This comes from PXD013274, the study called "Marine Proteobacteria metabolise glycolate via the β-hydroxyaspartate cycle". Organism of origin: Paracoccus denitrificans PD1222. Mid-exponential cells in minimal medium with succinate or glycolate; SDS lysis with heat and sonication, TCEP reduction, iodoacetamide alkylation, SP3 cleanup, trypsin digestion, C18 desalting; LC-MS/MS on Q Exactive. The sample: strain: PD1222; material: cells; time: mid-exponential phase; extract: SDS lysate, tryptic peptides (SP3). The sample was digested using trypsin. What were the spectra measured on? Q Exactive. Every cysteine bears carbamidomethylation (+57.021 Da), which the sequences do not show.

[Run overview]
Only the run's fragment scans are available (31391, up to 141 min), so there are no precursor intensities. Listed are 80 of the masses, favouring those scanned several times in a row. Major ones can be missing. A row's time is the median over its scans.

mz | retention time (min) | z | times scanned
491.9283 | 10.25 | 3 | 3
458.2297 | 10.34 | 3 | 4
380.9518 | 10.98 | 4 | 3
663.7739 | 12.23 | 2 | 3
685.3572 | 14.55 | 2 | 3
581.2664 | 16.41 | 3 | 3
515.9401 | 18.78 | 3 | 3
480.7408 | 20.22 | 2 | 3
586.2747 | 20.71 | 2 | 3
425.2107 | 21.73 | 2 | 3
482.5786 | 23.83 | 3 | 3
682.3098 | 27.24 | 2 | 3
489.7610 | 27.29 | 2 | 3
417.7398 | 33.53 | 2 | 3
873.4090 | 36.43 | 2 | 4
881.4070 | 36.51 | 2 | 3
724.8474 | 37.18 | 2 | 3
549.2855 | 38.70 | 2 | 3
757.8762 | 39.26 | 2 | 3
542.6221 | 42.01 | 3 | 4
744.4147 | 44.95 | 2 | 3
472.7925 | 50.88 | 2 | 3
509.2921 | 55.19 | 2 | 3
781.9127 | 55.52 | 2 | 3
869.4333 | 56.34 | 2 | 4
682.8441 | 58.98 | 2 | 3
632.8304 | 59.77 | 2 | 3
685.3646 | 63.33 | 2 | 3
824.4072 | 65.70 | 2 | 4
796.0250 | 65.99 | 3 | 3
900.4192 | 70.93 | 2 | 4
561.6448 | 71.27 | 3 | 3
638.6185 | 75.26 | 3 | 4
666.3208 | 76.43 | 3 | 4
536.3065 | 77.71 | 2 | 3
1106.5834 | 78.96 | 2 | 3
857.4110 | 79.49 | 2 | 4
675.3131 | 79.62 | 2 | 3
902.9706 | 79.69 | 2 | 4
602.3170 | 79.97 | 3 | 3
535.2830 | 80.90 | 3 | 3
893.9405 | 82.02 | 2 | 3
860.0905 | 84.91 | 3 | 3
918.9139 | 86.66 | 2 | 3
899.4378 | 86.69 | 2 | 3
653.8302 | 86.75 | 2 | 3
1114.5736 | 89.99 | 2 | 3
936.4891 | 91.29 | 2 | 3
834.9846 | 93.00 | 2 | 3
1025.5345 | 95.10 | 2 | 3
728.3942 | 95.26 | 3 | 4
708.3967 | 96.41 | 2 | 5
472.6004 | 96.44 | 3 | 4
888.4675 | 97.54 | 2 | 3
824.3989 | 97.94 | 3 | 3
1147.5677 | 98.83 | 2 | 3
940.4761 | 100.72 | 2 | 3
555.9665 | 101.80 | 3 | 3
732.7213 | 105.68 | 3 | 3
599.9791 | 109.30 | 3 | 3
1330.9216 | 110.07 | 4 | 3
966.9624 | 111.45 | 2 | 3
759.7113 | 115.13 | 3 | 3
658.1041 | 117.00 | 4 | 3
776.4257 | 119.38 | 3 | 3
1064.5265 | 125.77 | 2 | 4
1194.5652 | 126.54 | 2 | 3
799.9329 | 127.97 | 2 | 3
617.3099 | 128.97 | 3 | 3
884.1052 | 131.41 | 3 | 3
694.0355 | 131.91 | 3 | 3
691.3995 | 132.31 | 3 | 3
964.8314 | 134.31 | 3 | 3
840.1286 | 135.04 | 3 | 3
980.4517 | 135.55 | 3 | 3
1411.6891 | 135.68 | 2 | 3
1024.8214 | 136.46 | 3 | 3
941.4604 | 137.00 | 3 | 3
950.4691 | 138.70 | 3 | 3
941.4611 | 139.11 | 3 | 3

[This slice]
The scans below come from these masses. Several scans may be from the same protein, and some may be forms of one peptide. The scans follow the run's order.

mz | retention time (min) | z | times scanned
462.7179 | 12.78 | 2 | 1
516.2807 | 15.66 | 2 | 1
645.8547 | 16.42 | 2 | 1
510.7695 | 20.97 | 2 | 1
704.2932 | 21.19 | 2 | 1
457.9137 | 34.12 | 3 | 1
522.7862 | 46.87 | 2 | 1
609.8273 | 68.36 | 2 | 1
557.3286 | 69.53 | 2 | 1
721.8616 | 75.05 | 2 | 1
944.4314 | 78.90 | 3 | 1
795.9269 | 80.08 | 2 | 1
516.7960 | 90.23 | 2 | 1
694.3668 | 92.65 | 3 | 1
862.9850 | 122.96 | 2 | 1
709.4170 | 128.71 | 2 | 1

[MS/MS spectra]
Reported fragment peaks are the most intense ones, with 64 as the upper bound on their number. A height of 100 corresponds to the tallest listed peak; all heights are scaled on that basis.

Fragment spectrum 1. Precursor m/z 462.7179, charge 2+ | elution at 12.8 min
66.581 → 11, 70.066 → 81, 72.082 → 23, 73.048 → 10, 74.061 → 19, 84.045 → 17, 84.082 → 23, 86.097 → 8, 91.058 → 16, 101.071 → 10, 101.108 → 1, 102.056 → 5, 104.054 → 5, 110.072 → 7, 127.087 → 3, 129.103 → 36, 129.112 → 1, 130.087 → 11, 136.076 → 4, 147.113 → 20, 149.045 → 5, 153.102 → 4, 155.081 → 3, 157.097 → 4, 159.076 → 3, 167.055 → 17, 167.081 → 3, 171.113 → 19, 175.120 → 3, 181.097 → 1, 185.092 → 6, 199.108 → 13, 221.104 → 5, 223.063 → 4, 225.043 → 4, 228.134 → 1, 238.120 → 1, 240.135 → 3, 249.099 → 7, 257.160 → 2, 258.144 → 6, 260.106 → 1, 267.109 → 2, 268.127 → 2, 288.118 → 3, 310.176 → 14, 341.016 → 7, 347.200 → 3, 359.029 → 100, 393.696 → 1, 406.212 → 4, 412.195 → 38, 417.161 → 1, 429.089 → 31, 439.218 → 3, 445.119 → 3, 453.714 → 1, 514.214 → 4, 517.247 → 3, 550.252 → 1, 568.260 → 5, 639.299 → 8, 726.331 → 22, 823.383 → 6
Peak assignments: Imm-P = 70.066, a1 = 74.061, Imm-E-H2O = 84.045, Imm-K-NH3 = 84.082, Imm-K = 101.108, Imm-E = 102.056, y1-H2O = 129.103, y1-NH3 = 130.087, Imm-Y = 136.076, y1 = 147.113, internal PS-CO = 157.097, internal SA = 159.076, internal PS-H2O = 167.081, a2 = 171.113, b2-H2O = 181.097, internal PS = 185.092, b2 = 199.108, a3 = 258.144, b3-H2O = 268.127, internal SAE = 288.118, y2 = 310.176, y7²⁺ = 412.195, internal SAEE = 417.161, y3 = 439.218, precursor-H2O²⁺ = 453.714, internal PSAEE = 514.214, y4-H2O = 550.252, y4 = 568.260, y5 = 639.299, y6 = 726.331, y7 = 823.383
Putative peptide: TPSAEEYK (99%)
From: Aconitase (Pden_4567, A1BAT6)

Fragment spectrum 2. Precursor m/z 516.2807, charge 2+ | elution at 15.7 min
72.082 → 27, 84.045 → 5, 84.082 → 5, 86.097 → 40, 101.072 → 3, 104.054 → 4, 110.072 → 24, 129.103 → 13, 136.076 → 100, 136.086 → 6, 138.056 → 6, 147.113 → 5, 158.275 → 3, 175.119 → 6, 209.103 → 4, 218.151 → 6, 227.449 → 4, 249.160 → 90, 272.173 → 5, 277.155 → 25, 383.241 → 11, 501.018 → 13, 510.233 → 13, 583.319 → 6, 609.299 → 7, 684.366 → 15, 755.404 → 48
Peak assignments: Imm-V = 72.082, Imm-E-H2O = 84.045, Imm-K-NH3 = 84.082, Imm-L/I = 86.097, Imm-H = 110.072, y1-H2O = 129.103, Imm-Y = 136.076, y1 = 147.113, a2 = 249.160, b2 = 277.155, y3 = 383.241, y5 = 583.319, y6 = 684.366, y7 = 755.404
Putative peptide: YLATAEHVK (99%)
From: Helicase domain protein (Pden_1526, A1B282)

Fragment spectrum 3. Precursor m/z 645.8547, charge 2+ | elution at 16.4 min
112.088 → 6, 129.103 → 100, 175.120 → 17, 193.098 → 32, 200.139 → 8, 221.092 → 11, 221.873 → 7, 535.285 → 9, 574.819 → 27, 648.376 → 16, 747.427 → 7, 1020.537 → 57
Peak assignments: Imm-R-NH3 = 112.088, y1 = 175.120, internal AK = 200.139, y5 = 535.285, y11²⁺ = 574.819, y6 = 648.376, y10 = 1020.537
Putative peptide: AAKGDTVLATSTR (99%)
From: Aconitase (Pden_4567, A1BAT6)

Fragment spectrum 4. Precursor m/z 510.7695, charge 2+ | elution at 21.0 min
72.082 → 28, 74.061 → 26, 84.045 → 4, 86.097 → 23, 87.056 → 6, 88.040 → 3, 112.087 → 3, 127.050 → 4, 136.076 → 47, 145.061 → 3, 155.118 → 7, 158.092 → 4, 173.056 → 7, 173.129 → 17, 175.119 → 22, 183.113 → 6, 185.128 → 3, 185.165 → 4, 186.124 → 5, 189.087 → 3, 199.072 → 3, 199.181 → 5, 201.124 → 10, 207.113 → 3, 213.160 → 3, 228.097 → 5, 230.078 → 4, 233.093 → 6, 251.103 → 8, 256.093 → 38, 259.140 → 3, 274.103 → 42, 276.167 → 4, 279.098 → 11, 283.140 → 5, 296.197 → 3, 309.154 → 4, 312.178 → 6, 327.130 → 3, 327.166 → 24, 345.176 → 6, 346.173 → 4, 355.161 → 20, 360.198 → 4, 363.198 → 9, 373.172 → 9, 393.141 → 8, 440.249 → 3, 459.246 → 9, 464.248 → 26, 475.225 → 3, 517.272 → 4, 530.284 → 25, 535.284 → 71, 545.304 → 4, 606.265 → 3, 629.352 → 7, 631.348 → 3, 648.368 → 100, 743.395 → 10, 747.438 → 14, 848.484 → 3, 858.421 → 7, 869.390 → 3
Relative to scan 3, the neutral mass is about 270.17 Da lighter. Recurring here: that scan's y1, y5 and y6.
Peak assignments: Imm-V = 72.082, Imm-T = 74.061, Imm-L/I = 86.097, Imm-D = 88.040, Imm-R-NH3 = 112.087, a2 = 145.061, y1-NH3 = 158.092, b2 = 173.056, internal TV-CO = 173.129, y1 = 175.119, internal TV-H2O = 183.113, internal LA = 185.128, internal VL-CO = 185.165, internal TS = 189.087, internal TV = 201.124, internal VL = 213.160, b3-H2O = 256.093, y2-NH3 = 259.140, b3 = 274.103, y2 = 276.167, a4 = 345.176, y3-NH3 = 346.173, b4-H2O = 355.161, y3 = 363.198, b4 = 373.172, y4 = 464.248, y5-H2O = 517.272, y5 = 535.284, y6-NH3 = 631.348, y6 = 648.368, y7 = 747.438, y8 = 848.484
Putative peptide: GDTVLATSTR (99%)
From: Aconitase (Pden_4567, A1BAT6)
Apparently also in the isolation window: YDNVAFHR (2+, m/z 511.25): b2 = 279.098, y2 = 312.178, b3 = 393.141, y3 = 459.246, y4 = 530.284, y5 = 629.352, y6 = 743.395, y7 = 858.421

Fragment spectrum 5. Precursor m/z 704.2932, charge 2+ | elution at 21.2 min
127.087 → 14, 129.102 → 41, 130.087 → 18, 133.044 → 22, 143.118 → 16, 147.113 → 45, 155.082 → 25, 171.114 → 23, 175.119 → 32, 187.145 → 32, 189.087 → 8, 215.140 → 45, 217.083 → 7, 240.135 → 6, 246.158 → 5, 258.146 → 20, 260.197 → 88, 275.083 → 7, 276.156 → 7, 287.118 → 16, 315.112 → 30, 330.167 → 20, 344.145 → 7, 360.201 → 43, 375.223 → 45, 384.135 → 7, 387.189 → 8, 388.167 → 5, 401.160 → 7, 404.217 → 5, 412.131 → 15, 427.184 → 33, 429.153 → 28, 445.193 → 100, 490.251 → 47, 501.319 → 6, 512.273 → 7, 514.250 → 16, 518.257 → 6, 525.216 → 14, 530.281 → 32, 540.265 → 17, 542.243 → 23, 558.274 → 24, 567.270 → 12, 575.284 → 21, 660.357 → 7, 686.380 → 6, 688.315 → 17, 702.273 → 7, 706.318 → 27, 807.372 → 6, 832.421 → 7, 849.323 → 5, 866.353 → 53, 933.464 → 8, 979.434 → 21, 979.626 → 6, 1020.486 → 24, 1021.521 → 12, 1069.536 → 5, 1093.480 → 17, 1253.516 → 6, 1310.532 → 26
Peak assignments: a2 = 127.087, y1-H2O = 129.102, y1-NH3 = 130.087, Imm-C(cam) = 133.044, y1 = 147.113, b2 = 155.082, y2-H2O = 258.146, y2 = 276.156, a3 = 287.118, b3 = 315.112, y3-NH3 = 387.189, internal CNL = 388.167, a4 = 401.160, y3 = 404.217, b4-NH3 = 412.131, b4 = 429.153, a5 = 514.250, y4 = 518.257, b5-NH3 = 525.216, b5 = 542.243, y5 = 575.284, y6-H2O = 688.315, b6 = 702.273, y6 = 706.318, y7-NH3 = 849.323, y7 = 866.353, y8 = 979.434, y9 = 1093.480, y10 = 1253.516, y11 = 1310.532
Putative peptide: PGCNLCMGNQEK (99%)
From: Aconitase (Pden_4567, A1BAT6)

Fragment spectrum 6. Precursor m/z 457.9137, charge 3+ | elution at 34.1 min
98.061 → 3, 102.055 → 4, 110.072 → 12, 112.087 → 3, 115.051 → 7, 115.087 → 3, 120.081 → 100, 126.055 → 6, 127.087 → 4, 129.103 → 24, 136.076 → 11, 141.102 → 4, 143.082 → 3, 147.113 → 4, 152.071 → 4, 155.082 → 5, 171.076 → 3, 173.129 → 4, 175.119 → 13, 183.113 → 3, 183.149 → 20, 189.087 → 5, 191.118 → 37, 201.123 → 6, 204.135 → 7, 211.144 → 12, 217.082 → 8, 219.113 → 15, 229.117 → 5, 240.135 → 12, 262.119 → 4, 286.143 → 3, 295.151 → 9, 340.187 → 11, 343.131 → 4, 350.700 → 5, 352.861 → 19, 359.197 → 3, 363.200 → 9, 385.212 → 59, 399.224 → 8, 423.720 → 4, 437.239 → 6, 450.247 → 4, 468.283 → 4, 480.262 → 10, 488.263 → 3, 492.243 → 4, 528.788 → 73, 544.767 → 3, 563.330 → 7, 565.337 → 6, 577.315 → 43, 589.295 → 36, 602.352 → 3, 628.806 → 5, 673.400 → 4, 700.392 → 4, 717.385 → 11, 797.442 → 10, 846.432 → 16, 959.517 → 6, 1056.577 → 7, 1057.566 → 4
Peak assignments: Imm-E = 102.055, Imm-R-NH3 = 112.087, Imm-F = 120.081, internal TS-H2O = 171.076, y1 = 175.119, internal PL-CO = 183.149, internal TS = 189.087, a2 = 191.118, internal PL = 211.144, b2 = 219.113, y5-H2O²⁺ = 286.143, y5²⁺ = 295.151, internal PLE = 340.187, y9³⁺ = 352.861, y6²⁺ = 359.197, y3 = 363.200, y10³⁺ = 385.212, y7²⁺ = 423.720, internal PPLE = 437.239, internal PLEK = 468.283, y8²⁺ = 480.262, y4 = 492.243, y9²⁺ = 528.788, internal PPLEK = 565.337, y10²⁺ = 577.315, y5 = 589.295, y6 = 717.385, y7 = 846.432, y8 = 959.517, y9 = 1056.577
Putative peptide: FAPPLEKPETSR (99%)
From: Aconitase (Pden_4567, A1BAT6)

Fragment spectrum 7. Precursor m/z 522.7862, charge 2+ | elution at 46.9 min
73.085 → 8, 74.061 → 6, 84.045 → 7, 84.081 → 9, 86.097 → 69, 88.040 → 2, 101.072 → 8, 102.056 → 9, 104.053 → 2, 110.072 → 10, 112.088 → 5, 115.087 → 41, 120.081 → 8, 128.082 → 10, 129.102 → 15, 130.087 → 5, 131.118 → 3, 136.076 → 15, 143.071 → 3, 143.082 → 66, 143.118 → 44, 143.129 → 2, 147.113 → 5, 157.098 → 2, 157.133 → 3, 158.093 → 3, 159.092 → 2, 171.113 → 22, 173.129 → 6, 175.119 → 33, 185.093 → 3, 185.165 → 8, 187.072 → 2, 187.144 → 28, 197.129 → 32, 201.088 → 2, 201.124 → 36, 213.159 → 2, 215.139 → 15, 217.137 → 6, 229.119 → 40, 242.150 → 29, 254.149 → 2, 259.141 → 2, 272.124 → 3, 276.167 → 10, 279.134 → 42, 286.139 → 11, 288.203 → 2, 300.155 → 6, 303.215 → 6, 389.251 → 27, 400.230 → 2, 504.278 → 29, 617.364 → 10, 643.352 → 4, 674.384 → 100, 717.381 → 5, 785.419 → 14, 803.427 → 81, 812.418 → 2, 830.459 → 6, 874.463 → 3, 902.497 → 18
Peak assignments: Imm-T = 74.061, Imm-E-H2O = 84.045, Imm-L/I = 86.097, Imm-D = 88.040, Imm-E = 102.056, Imm-R-NH3 = 112.088, a2 = 115.087, b2 = 143.082, internal AV-CO = 143.118, y1-NH3 = 158.093, internal AV = 171.113, y1 = 175.119, internal EG = 187.072, internal LT-CO = 187.144, internal LT-H2O = 197.129, internal VE-CO = 201.124, internal LT = 215.139, internal VE = 229.119, b3 = 242.150, y2-NH3 = 259.141, y2 = 276.167, internal VEG = 286.139, internal AVE = 300.155, y3 = 389.251, y4 = 504.278, y5 = 617.364, y6 = 674.384, y7-H2O = 785.419, y7 = 803.427, y8 = 902.497
Putative peptide: AAVEGIDLTR (99%)
From: Aconitase (Pden_4567, A1BAT6)

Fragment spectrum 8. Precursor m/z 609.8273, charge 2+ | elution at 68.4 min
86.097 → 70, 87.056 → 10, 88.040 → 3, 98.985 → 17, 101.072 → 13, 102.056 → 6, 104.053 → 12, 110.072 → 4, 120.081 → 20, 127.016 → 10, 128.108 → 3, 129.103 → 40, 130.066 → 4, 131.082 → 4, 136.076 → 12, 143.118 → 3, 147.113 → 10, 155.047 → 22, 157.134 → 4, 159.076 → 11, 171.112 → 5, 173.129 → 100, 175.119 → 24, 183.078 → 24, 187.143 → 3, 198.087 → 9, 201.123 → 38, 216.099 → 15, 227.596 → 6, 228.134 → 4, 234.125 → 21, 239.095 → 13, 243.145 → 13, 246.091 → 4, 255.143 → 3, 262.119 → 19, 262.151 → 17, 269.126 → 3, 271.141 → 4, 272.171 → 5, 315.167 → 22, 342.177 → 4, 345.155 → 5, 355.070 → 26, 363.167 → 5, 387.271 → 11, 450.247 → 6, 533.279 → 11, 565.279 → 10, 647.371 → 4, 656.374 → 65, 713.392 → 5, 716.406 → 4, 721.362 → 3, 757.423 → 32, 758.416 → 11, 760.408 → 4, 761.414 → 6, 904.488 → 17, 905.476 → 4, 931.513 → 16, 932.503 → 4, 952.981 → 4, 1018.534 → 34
Peak assignments: Imm-L/I = 86.097, Imm-N = 87.056, Imm-D = 88.040, Imm-F = 120.081, a2 = 173.129, y1 = 175.119, b2 = 201.123, internal NF-CO = 234.125, internal NF = 262.119, b3 = 315.167, internal NFT-H2O = 345.155, internal NFT = 363.167, y3 = 387.271, y6 = 656.374, y7 = 757.423, y8 = 904.488, y9 = 1018.534
Putative peptide: TVNFTPGDLVR (99%)
From: Helicase domain protein (Pden_1526, A1B282)

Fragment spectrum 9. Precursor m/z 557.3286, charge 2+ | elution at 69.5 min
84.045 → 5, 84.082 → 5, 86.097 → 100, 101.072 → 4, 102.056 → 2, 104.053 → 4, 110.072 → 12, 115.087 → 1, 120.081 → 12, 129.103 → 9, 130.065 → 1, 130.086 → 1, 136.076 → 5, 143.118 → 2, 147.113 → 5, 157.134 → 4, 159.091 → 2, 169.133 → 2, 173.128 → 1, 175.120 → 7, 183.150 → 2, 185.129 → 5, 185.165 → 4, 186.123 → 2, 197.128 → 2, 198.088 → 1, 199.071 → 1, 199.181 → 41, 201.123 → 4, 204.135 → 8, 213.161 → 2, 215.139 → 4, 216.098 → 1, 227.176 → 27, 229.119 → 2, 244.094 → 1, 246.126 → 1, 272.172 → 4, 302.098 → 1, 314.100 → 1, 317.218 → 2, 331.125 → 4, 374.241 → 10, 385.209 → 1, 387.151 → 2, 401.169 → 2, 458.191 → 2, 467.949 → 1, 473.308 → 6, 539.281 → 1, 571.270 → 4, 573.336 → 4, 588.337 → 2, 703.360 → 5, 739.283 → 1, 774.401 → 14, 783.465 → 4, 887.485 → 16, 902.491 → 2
Peak assignments: Imm-K-NH3 = 84.082, Imm-L/I = 86.097, y1-H2O = 129.103, y1-NH3 = 130.086, y1 = 147.113, internal IA-CO = 157.134, internal IA = 185.129, y2-H2O = 186.123, a2 = 199.181, y2 = 204.135, b2 = 227.176, internal ADD = 302.098, y3 = 317.218, y4 = 374.241, internal DVGI = 385.209, internal DDVG = 387.151, internal ADDV = 401.169, y5 = 473.308, y6 = 588.337, y7 = 703.360, y8 = 774.401, y9 = 887.485
Putative peptide: LLIADDVGIGK (99%)
From: Helicase domain protein (Pden_1526, A1B282)

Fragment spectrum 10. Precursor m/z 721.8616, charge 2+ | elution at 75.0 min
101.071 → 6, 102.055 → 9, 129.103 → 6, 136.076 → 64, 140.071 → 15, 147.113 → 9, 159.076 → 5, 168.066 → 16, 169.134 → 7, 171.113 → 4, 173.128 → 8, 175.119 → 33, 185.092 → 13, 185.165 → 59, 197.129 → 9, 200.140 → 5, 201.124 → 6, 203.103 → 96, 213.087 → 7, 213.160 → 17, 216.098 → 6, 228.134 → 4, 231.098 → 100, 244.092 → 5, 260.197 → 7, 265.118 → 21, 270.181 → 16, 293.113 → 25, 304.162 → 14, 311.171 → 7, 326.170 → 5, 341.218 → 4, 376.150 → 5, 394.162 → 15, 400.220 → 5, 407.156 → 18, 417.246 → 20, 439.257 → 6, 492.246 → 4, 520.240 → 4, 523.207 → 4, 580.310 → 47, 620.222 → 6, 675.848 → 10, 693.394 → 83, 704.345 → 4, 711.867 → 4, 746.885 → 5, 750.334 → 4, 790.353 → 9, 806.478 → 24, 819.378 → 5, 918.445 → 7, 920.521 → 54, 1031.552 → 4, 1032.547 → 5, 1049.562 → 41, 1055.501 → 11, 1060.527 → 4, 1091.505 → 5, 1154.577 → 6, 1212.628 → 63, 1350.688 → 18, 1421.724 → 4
Peak assignments: Imm-E = 102.055, Imm-Y = 136.076, y1 = 175.119, internal NI-CO = 200.140, a2 = 203.103, b2-H2O = 213.087, internal EN-CO = 216.098, internal NI = 228.134, b2 = 231.098, internal EN = 244.092, internal EY-CO = 265.118, internal EY = 293.113, y2 = 304.162, internal NIL = 341.218, b3-H2O = 376.150, b3 = 394.162, y3-NH3 = 400.220, internal YEN = 407.156, y3 = 417.246, internal YENI = 520.240, b4 = 523.207, y4 = 580.310, b5-NH3 = 620.222, y5 = 693.394, b6 = 750.334, y6 = 806.478, y7 = 920.521, y8-H2O = 1031.552, y8-NH3 = 1032.547, y8 = 1049.562, y9 = 1212.628
Putative peptide: TEYENILYLER (99%)
From: Aconitase (Pden_4567, A1BAT6)

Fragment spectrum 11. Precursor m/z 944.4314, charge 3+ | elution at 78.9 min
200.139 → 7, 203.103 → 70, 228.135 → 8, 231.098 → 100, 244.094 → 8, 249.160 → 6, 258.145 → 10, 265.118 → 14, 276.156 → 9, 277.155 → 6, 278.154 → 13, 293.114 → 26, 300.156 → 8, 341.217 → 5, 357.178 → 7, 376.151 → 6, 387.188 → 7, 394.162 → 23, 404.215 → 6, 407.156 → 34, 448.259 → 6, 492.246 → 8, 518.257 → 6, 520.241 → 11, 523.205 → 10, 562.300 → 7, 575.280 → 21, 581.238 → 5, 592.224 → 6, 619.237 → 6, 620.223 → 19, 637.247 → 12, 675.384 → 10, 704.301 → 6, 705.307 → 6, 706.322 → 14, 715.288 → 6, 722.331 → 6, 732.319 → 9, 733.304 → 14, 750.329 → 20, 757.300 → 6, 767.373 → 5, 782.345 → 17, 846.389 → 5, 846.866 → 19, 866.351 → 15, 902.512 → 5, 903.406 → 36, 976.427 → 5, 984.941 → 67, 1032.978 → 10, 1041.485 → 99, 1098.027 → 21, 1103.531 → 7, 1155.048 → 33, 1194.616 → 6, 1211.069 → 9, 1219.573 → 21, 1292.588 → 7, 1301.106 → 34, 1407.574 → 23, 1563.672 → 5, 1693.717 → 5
Relative to scan 10, the neutral mass is about 1388.56 Da heavier. The peaks in common include scan 10's b2, b3, b4 and b6. Shifted by that mass: scan 10's y1 to 1563.672 (y13 here).
Peak assignments: internal NI-CO = 200.139, a2 = 203.103, internal NI = 228.135, b2 = 231.098, internal EN = 244.094, internal LY-CO = 249.160, y2-H2O = 258.145, internal EY-CO = 265.118, y2 = 276.156, internal LY = 277.155, internal EY = 293.114, internal NIL = 341.217, internal ENI = 357.178, b3-H2O = 376.151, y3-NH3 = 387.188, b3 = 394.162, y3 = 404.215, internal YEN = 407.156, y4 = 518.257, internal YENI = 520.241, b4 = 523.205, internal YLER = 562.300, y5 = 575.280, b5-H2O = 619.237, b5-NH3 = 620.223, b5 = 637.247, y12²⁺ = 704.301, y6 = 706.322, b6-H2O = 732.319, b6-NH3 = 733.304, b6 = 750.329, y13²⁺ = 782.345, b7-NH3 = 846.389, y14²⁺ = 846.866, y7 = 866.351, y15²⁺ = 903.406, y16-NH3²⁺ = 976.427, y16²⁺ = 984.941, y17-NH3²⁺ = 1032.978, y17²⁺ = 1041.485, y18²⁺ = 1098.027, y19²⁺ = 1155.048, y20²⁺ = 1219.573, y21-NH3²⁺ = 1292.588, y21²⁺ = 1301.106, y12 = 1407.574, y13 = 1563.672
Putative peptide: TEYENILYLERPGCNLCMGNQEK (99%)
From: Aconitase (Pden_4567, A1BAT6)

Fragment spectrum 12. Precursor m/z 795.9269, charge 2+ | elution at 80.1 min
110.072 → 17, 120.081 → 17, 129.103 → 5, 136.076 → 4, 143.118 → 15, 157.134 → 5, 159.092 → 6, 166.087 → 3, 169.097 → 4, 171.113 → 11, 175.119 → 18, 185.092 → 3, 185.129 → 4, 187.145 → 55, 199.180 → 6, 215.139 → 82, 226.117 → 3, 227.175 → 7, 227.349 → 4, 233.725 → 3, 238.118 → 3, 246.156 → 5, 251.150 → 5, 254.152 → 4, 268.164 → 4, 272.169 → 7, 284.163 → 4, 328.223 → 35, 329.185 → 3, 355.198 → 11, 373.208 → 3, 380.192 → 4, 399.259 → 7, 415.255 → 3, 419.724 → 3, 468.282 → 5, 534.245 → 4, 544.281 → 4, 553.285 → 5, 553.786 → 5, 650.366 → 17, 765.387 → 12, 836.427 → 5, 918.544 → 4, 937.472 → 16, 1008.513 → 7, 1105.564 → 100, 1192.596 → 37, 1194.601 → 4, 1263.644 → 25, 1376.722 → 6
Peak assignments: Imm-F = 120.081, internal VA-CO = 143.118, internal LA-CO = 157.134, internal PA = 169.097, internal VA = 171.113, y1 = 175.119, internal SP = 185.092, internal LA = 185.129, a2 = 187.145, internal LL-CO = 199.180, b2 = 215.139, internal LL = 227.175, y2 = 246.156, b3 = 328.223, internal ASVA = 329.185, b4 = 399.259, b5-H2O = 468.282, y11-H2O²⁺ = 544.281, y11²⁺ = 553.285, y11²⁺ isotope = 553.786, y6 = 650.366, y7 = 765.387, y8 = 836.427, y9 = 937.472, y10 = 1008.513, y11 = 1105.564, y12 = 1192.596, y13 = 1263.644, y14 = 1376.722
Putative peptide: TLLASPATADFASVAR (99%)
From: Helicase domain protein (Pden_1526, A1B282)

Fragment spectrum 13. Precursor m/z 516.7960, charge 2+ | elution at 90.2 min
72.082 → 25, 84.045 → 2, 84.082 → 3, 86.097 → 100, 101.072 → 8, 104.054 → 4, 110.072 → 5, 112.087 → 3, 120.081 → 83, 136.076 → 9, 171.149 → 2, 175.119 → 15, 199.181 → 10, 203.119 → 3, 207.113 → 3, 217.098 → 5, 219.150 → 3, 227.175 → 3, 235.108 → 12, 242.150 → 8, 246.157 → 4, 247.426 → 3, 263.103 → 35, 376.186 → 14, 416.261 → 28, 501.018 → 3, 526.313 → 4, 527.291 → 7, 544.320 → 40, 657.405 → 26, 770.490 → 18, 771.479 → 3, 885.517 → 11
Peak assignments: Imm-Q-NH3 = 84.045, Imm-L/I = 86.097, Imm-Q = 101.072, Imm-R-NH3 = 112.087, Imm-F = 120.081, y1 = 175.119, internal LL-CO = 199.181, internal LL = 227.175, a2 = 235.108, internal LQ = 242.150, y2 = 246.157, b2 = 263.103, b3 = 376.186, y4 = 416.261, y5-NH3 = 527.291, y5 = 544.320, y6 = 657.405, y7 = 770.490, y8 = 885.517
Putative peptide: FDLLQGLAR (99%)
From: Helicase domain protein (Pden_1526, A1B282)

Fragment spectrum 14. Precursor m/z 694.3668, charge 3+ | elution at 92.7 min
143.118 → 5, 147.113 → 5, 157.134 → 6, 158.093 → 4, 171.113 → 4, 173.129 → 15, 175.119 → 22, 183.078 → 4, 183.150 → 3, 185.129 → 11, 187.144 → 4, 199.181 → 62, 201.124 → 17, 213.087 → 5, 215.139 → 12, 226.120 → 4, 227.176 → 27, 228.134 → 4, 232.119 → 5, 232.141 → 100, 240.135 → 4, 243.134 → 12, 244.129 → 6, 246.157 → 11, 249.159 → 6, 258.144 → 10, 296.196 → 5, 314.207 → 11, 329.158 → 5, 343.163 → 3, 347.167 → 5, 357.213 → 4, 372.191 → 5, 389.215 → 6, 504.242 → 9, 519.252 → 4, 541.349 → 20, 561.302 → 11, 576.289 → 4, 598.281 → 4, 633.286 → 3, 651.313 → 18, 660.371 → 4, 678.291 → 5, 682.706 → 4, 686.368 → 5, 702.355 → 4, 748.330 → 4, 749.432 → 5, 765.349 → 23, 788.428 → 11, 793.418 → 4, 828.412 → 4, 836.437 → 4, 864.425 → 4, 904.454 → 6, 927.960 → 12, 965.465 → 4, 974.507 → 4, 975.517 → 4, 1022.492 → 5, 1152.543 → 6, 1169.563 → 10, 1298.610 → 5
Peak assignments: y1 = 147.113, a2 = 199.181, b2 = 227.176, y2-NH3 = 258.144, b3-H2O = 296.196, b3 = 314.207, internal IDK = 357.213, y3-NH3 = 372.191, y3 = 389.215, y4 = 504.242, y5 = 651.313, y6-NH3 = 748.330, y6 = 765.349, y7 = 864.425, y16²⁺ = 927.960, y8 = 965.465, y17-H2O²⁺ = 975.517, y9 = 1022.492, y10-NH3 = 1152.543, y10 = 1169.563, y11 = 1298.610
Putative peptide: LLSLIDKEFGTVNFDNQK (99%)
From: Helicase domain protein (Pden_1526, A1B282)

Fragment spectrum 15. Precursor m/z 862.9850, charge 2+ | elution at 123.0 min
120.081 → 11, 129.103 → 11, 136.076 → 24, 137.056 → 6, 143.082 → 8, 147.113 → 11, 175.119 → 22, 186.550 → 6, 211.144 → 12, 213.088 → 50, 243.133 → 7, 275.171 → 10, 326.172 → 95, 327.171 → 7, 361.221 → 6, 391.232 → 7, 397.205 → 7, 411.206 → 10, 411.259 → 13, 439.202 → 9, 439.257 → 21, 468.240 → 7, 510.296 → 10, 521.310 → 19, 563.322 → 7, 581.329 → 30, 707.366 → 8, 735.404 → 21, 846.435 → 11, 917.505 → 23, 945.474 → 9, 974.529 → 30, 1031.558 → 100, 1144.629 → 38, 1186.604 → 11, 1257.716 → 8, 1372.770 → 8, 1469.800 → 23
Peak assignments: Imm-F = 120.081, y1-H2O = 129.103, b2 = 143.082, y1 = 147.113, internal LP = 211.144, internal PD = 213.088, y2 = 275.171, internal LPD = 326.172, internal ALPD = 397.205, internal LPDL = 439.257, b5 = 468.240, y4 = 521.310, b6-H2O = 563.322, b6 = 581.329, y6 = 707.366, y14²⁺ = 735.404, y8 = 917.505, y9 = 974.529, y10 = 1031.558, y11 = 1144.629, y12 = 1257.716, y13 = 1372.770, y14 = 1469.800
Putative peptide: AALPDLLGGPIADFVQK (99%)
From: Helicase domain protein (Pden_1526, A1B282)

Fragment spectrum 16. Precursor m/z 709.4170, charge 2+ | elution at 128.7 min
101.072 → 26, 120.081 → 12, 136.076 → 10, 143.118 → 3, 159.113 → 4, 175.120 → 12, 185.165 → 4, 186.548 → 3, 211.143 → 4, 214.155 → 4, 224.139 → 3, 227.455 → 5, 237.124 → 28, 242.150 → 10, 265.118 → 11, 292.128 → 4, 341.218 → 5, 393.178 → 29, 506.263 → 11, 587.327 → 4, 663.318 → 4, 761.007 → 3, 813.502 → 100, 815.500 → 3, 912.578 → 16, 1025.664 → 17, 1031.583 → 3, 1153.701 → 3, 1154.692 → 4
Peak assignments: Imm-Q = 101.072, Imm-Y = 136.076, y1 = 175.120, internal PL = 211.143, internal QL-CO = 214.155, a2 = 237.124, internal QL = 242.150, b2 = 265.118, internal YQ = 292.128, internal QLV = 341.218, b3 = 393.178, b4 = 506.263, b5-H2O = 587.327, y7 = 813.502, y8 = 912.578, y9 = 1025.664, y10 = 1153.701
Putative peptide: TYQLVPLLMALR (90%)
From: Helicase domain protein (Pden_1526, A1B282)

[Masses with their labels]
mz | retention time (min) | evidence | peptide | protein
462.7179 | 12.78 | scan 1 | TPSAEEYK | Aconitase (A1BAT6)
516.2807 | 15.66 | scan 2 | YLATAEHVK | Helicase domain protein (A1B282)
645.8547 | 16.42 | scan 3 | AAKGDTVLATSTR | Aconitase (A1BAT6)
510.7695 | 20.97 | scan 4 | GDTVLATSTR | Aconitase (A1BAT6)
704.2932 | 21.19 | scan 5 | PGCNLCMGNQEK | Aconitase (A1BAT6)
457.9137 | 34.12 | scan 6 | FAPPLEKPETSR | Aconitase (A1BAT6)
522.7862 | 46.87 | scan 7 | AAVEGIDLTR | Aconitase (A1BAT6)
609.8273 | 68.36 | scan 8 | TVNFTPGDLVR | Helicase domain protein (A1B282)
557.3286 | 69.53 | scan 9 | LLIADDVGIGK | Helicase domain protein (A1B282)
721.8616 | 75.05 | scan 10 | TEYENILYLER | Aconitase (A1BAT6)
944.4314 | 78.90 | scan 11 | TEYENILYLERPGCNLCMGNQEK | Aconitase (A1BAT6)
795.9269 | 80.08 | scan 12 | TLLASPATADFASVAR | Helicase domain protein (A1B282)
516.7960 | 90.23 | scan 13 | FDLLQGLAR | Helicase domain protein (A1B282)
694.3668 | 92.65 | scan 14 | LLSLIDKEFGTVNFDNQK | Helicase domain protein (A1B282)
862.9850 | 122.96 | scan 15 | AALPDLLGGPIADFVQK | Helicase domain protein (A1B282)
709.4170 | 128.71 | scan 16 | TYQLVPLLMALR | Helicase domain protein (A1B282)

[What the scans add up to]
- Scans 1, 3, 4, 5, 6, 7, 10 and 11: 8 peptides of Aconitase (Pden_4567, A1BAT6). These scans cover residues 828-863 and 897-926 of its 930 residues.
- Scans 2, 8, 9, 12, 13, 14, 15 and 16: 8 peptides of Helicase domain protein (Pden_1526, A1B282). These scans cover residues 2-12, 102-113, 119-129, 244-252, 276-293, 468-476, 840-855 and 864-880 of its 923 residues.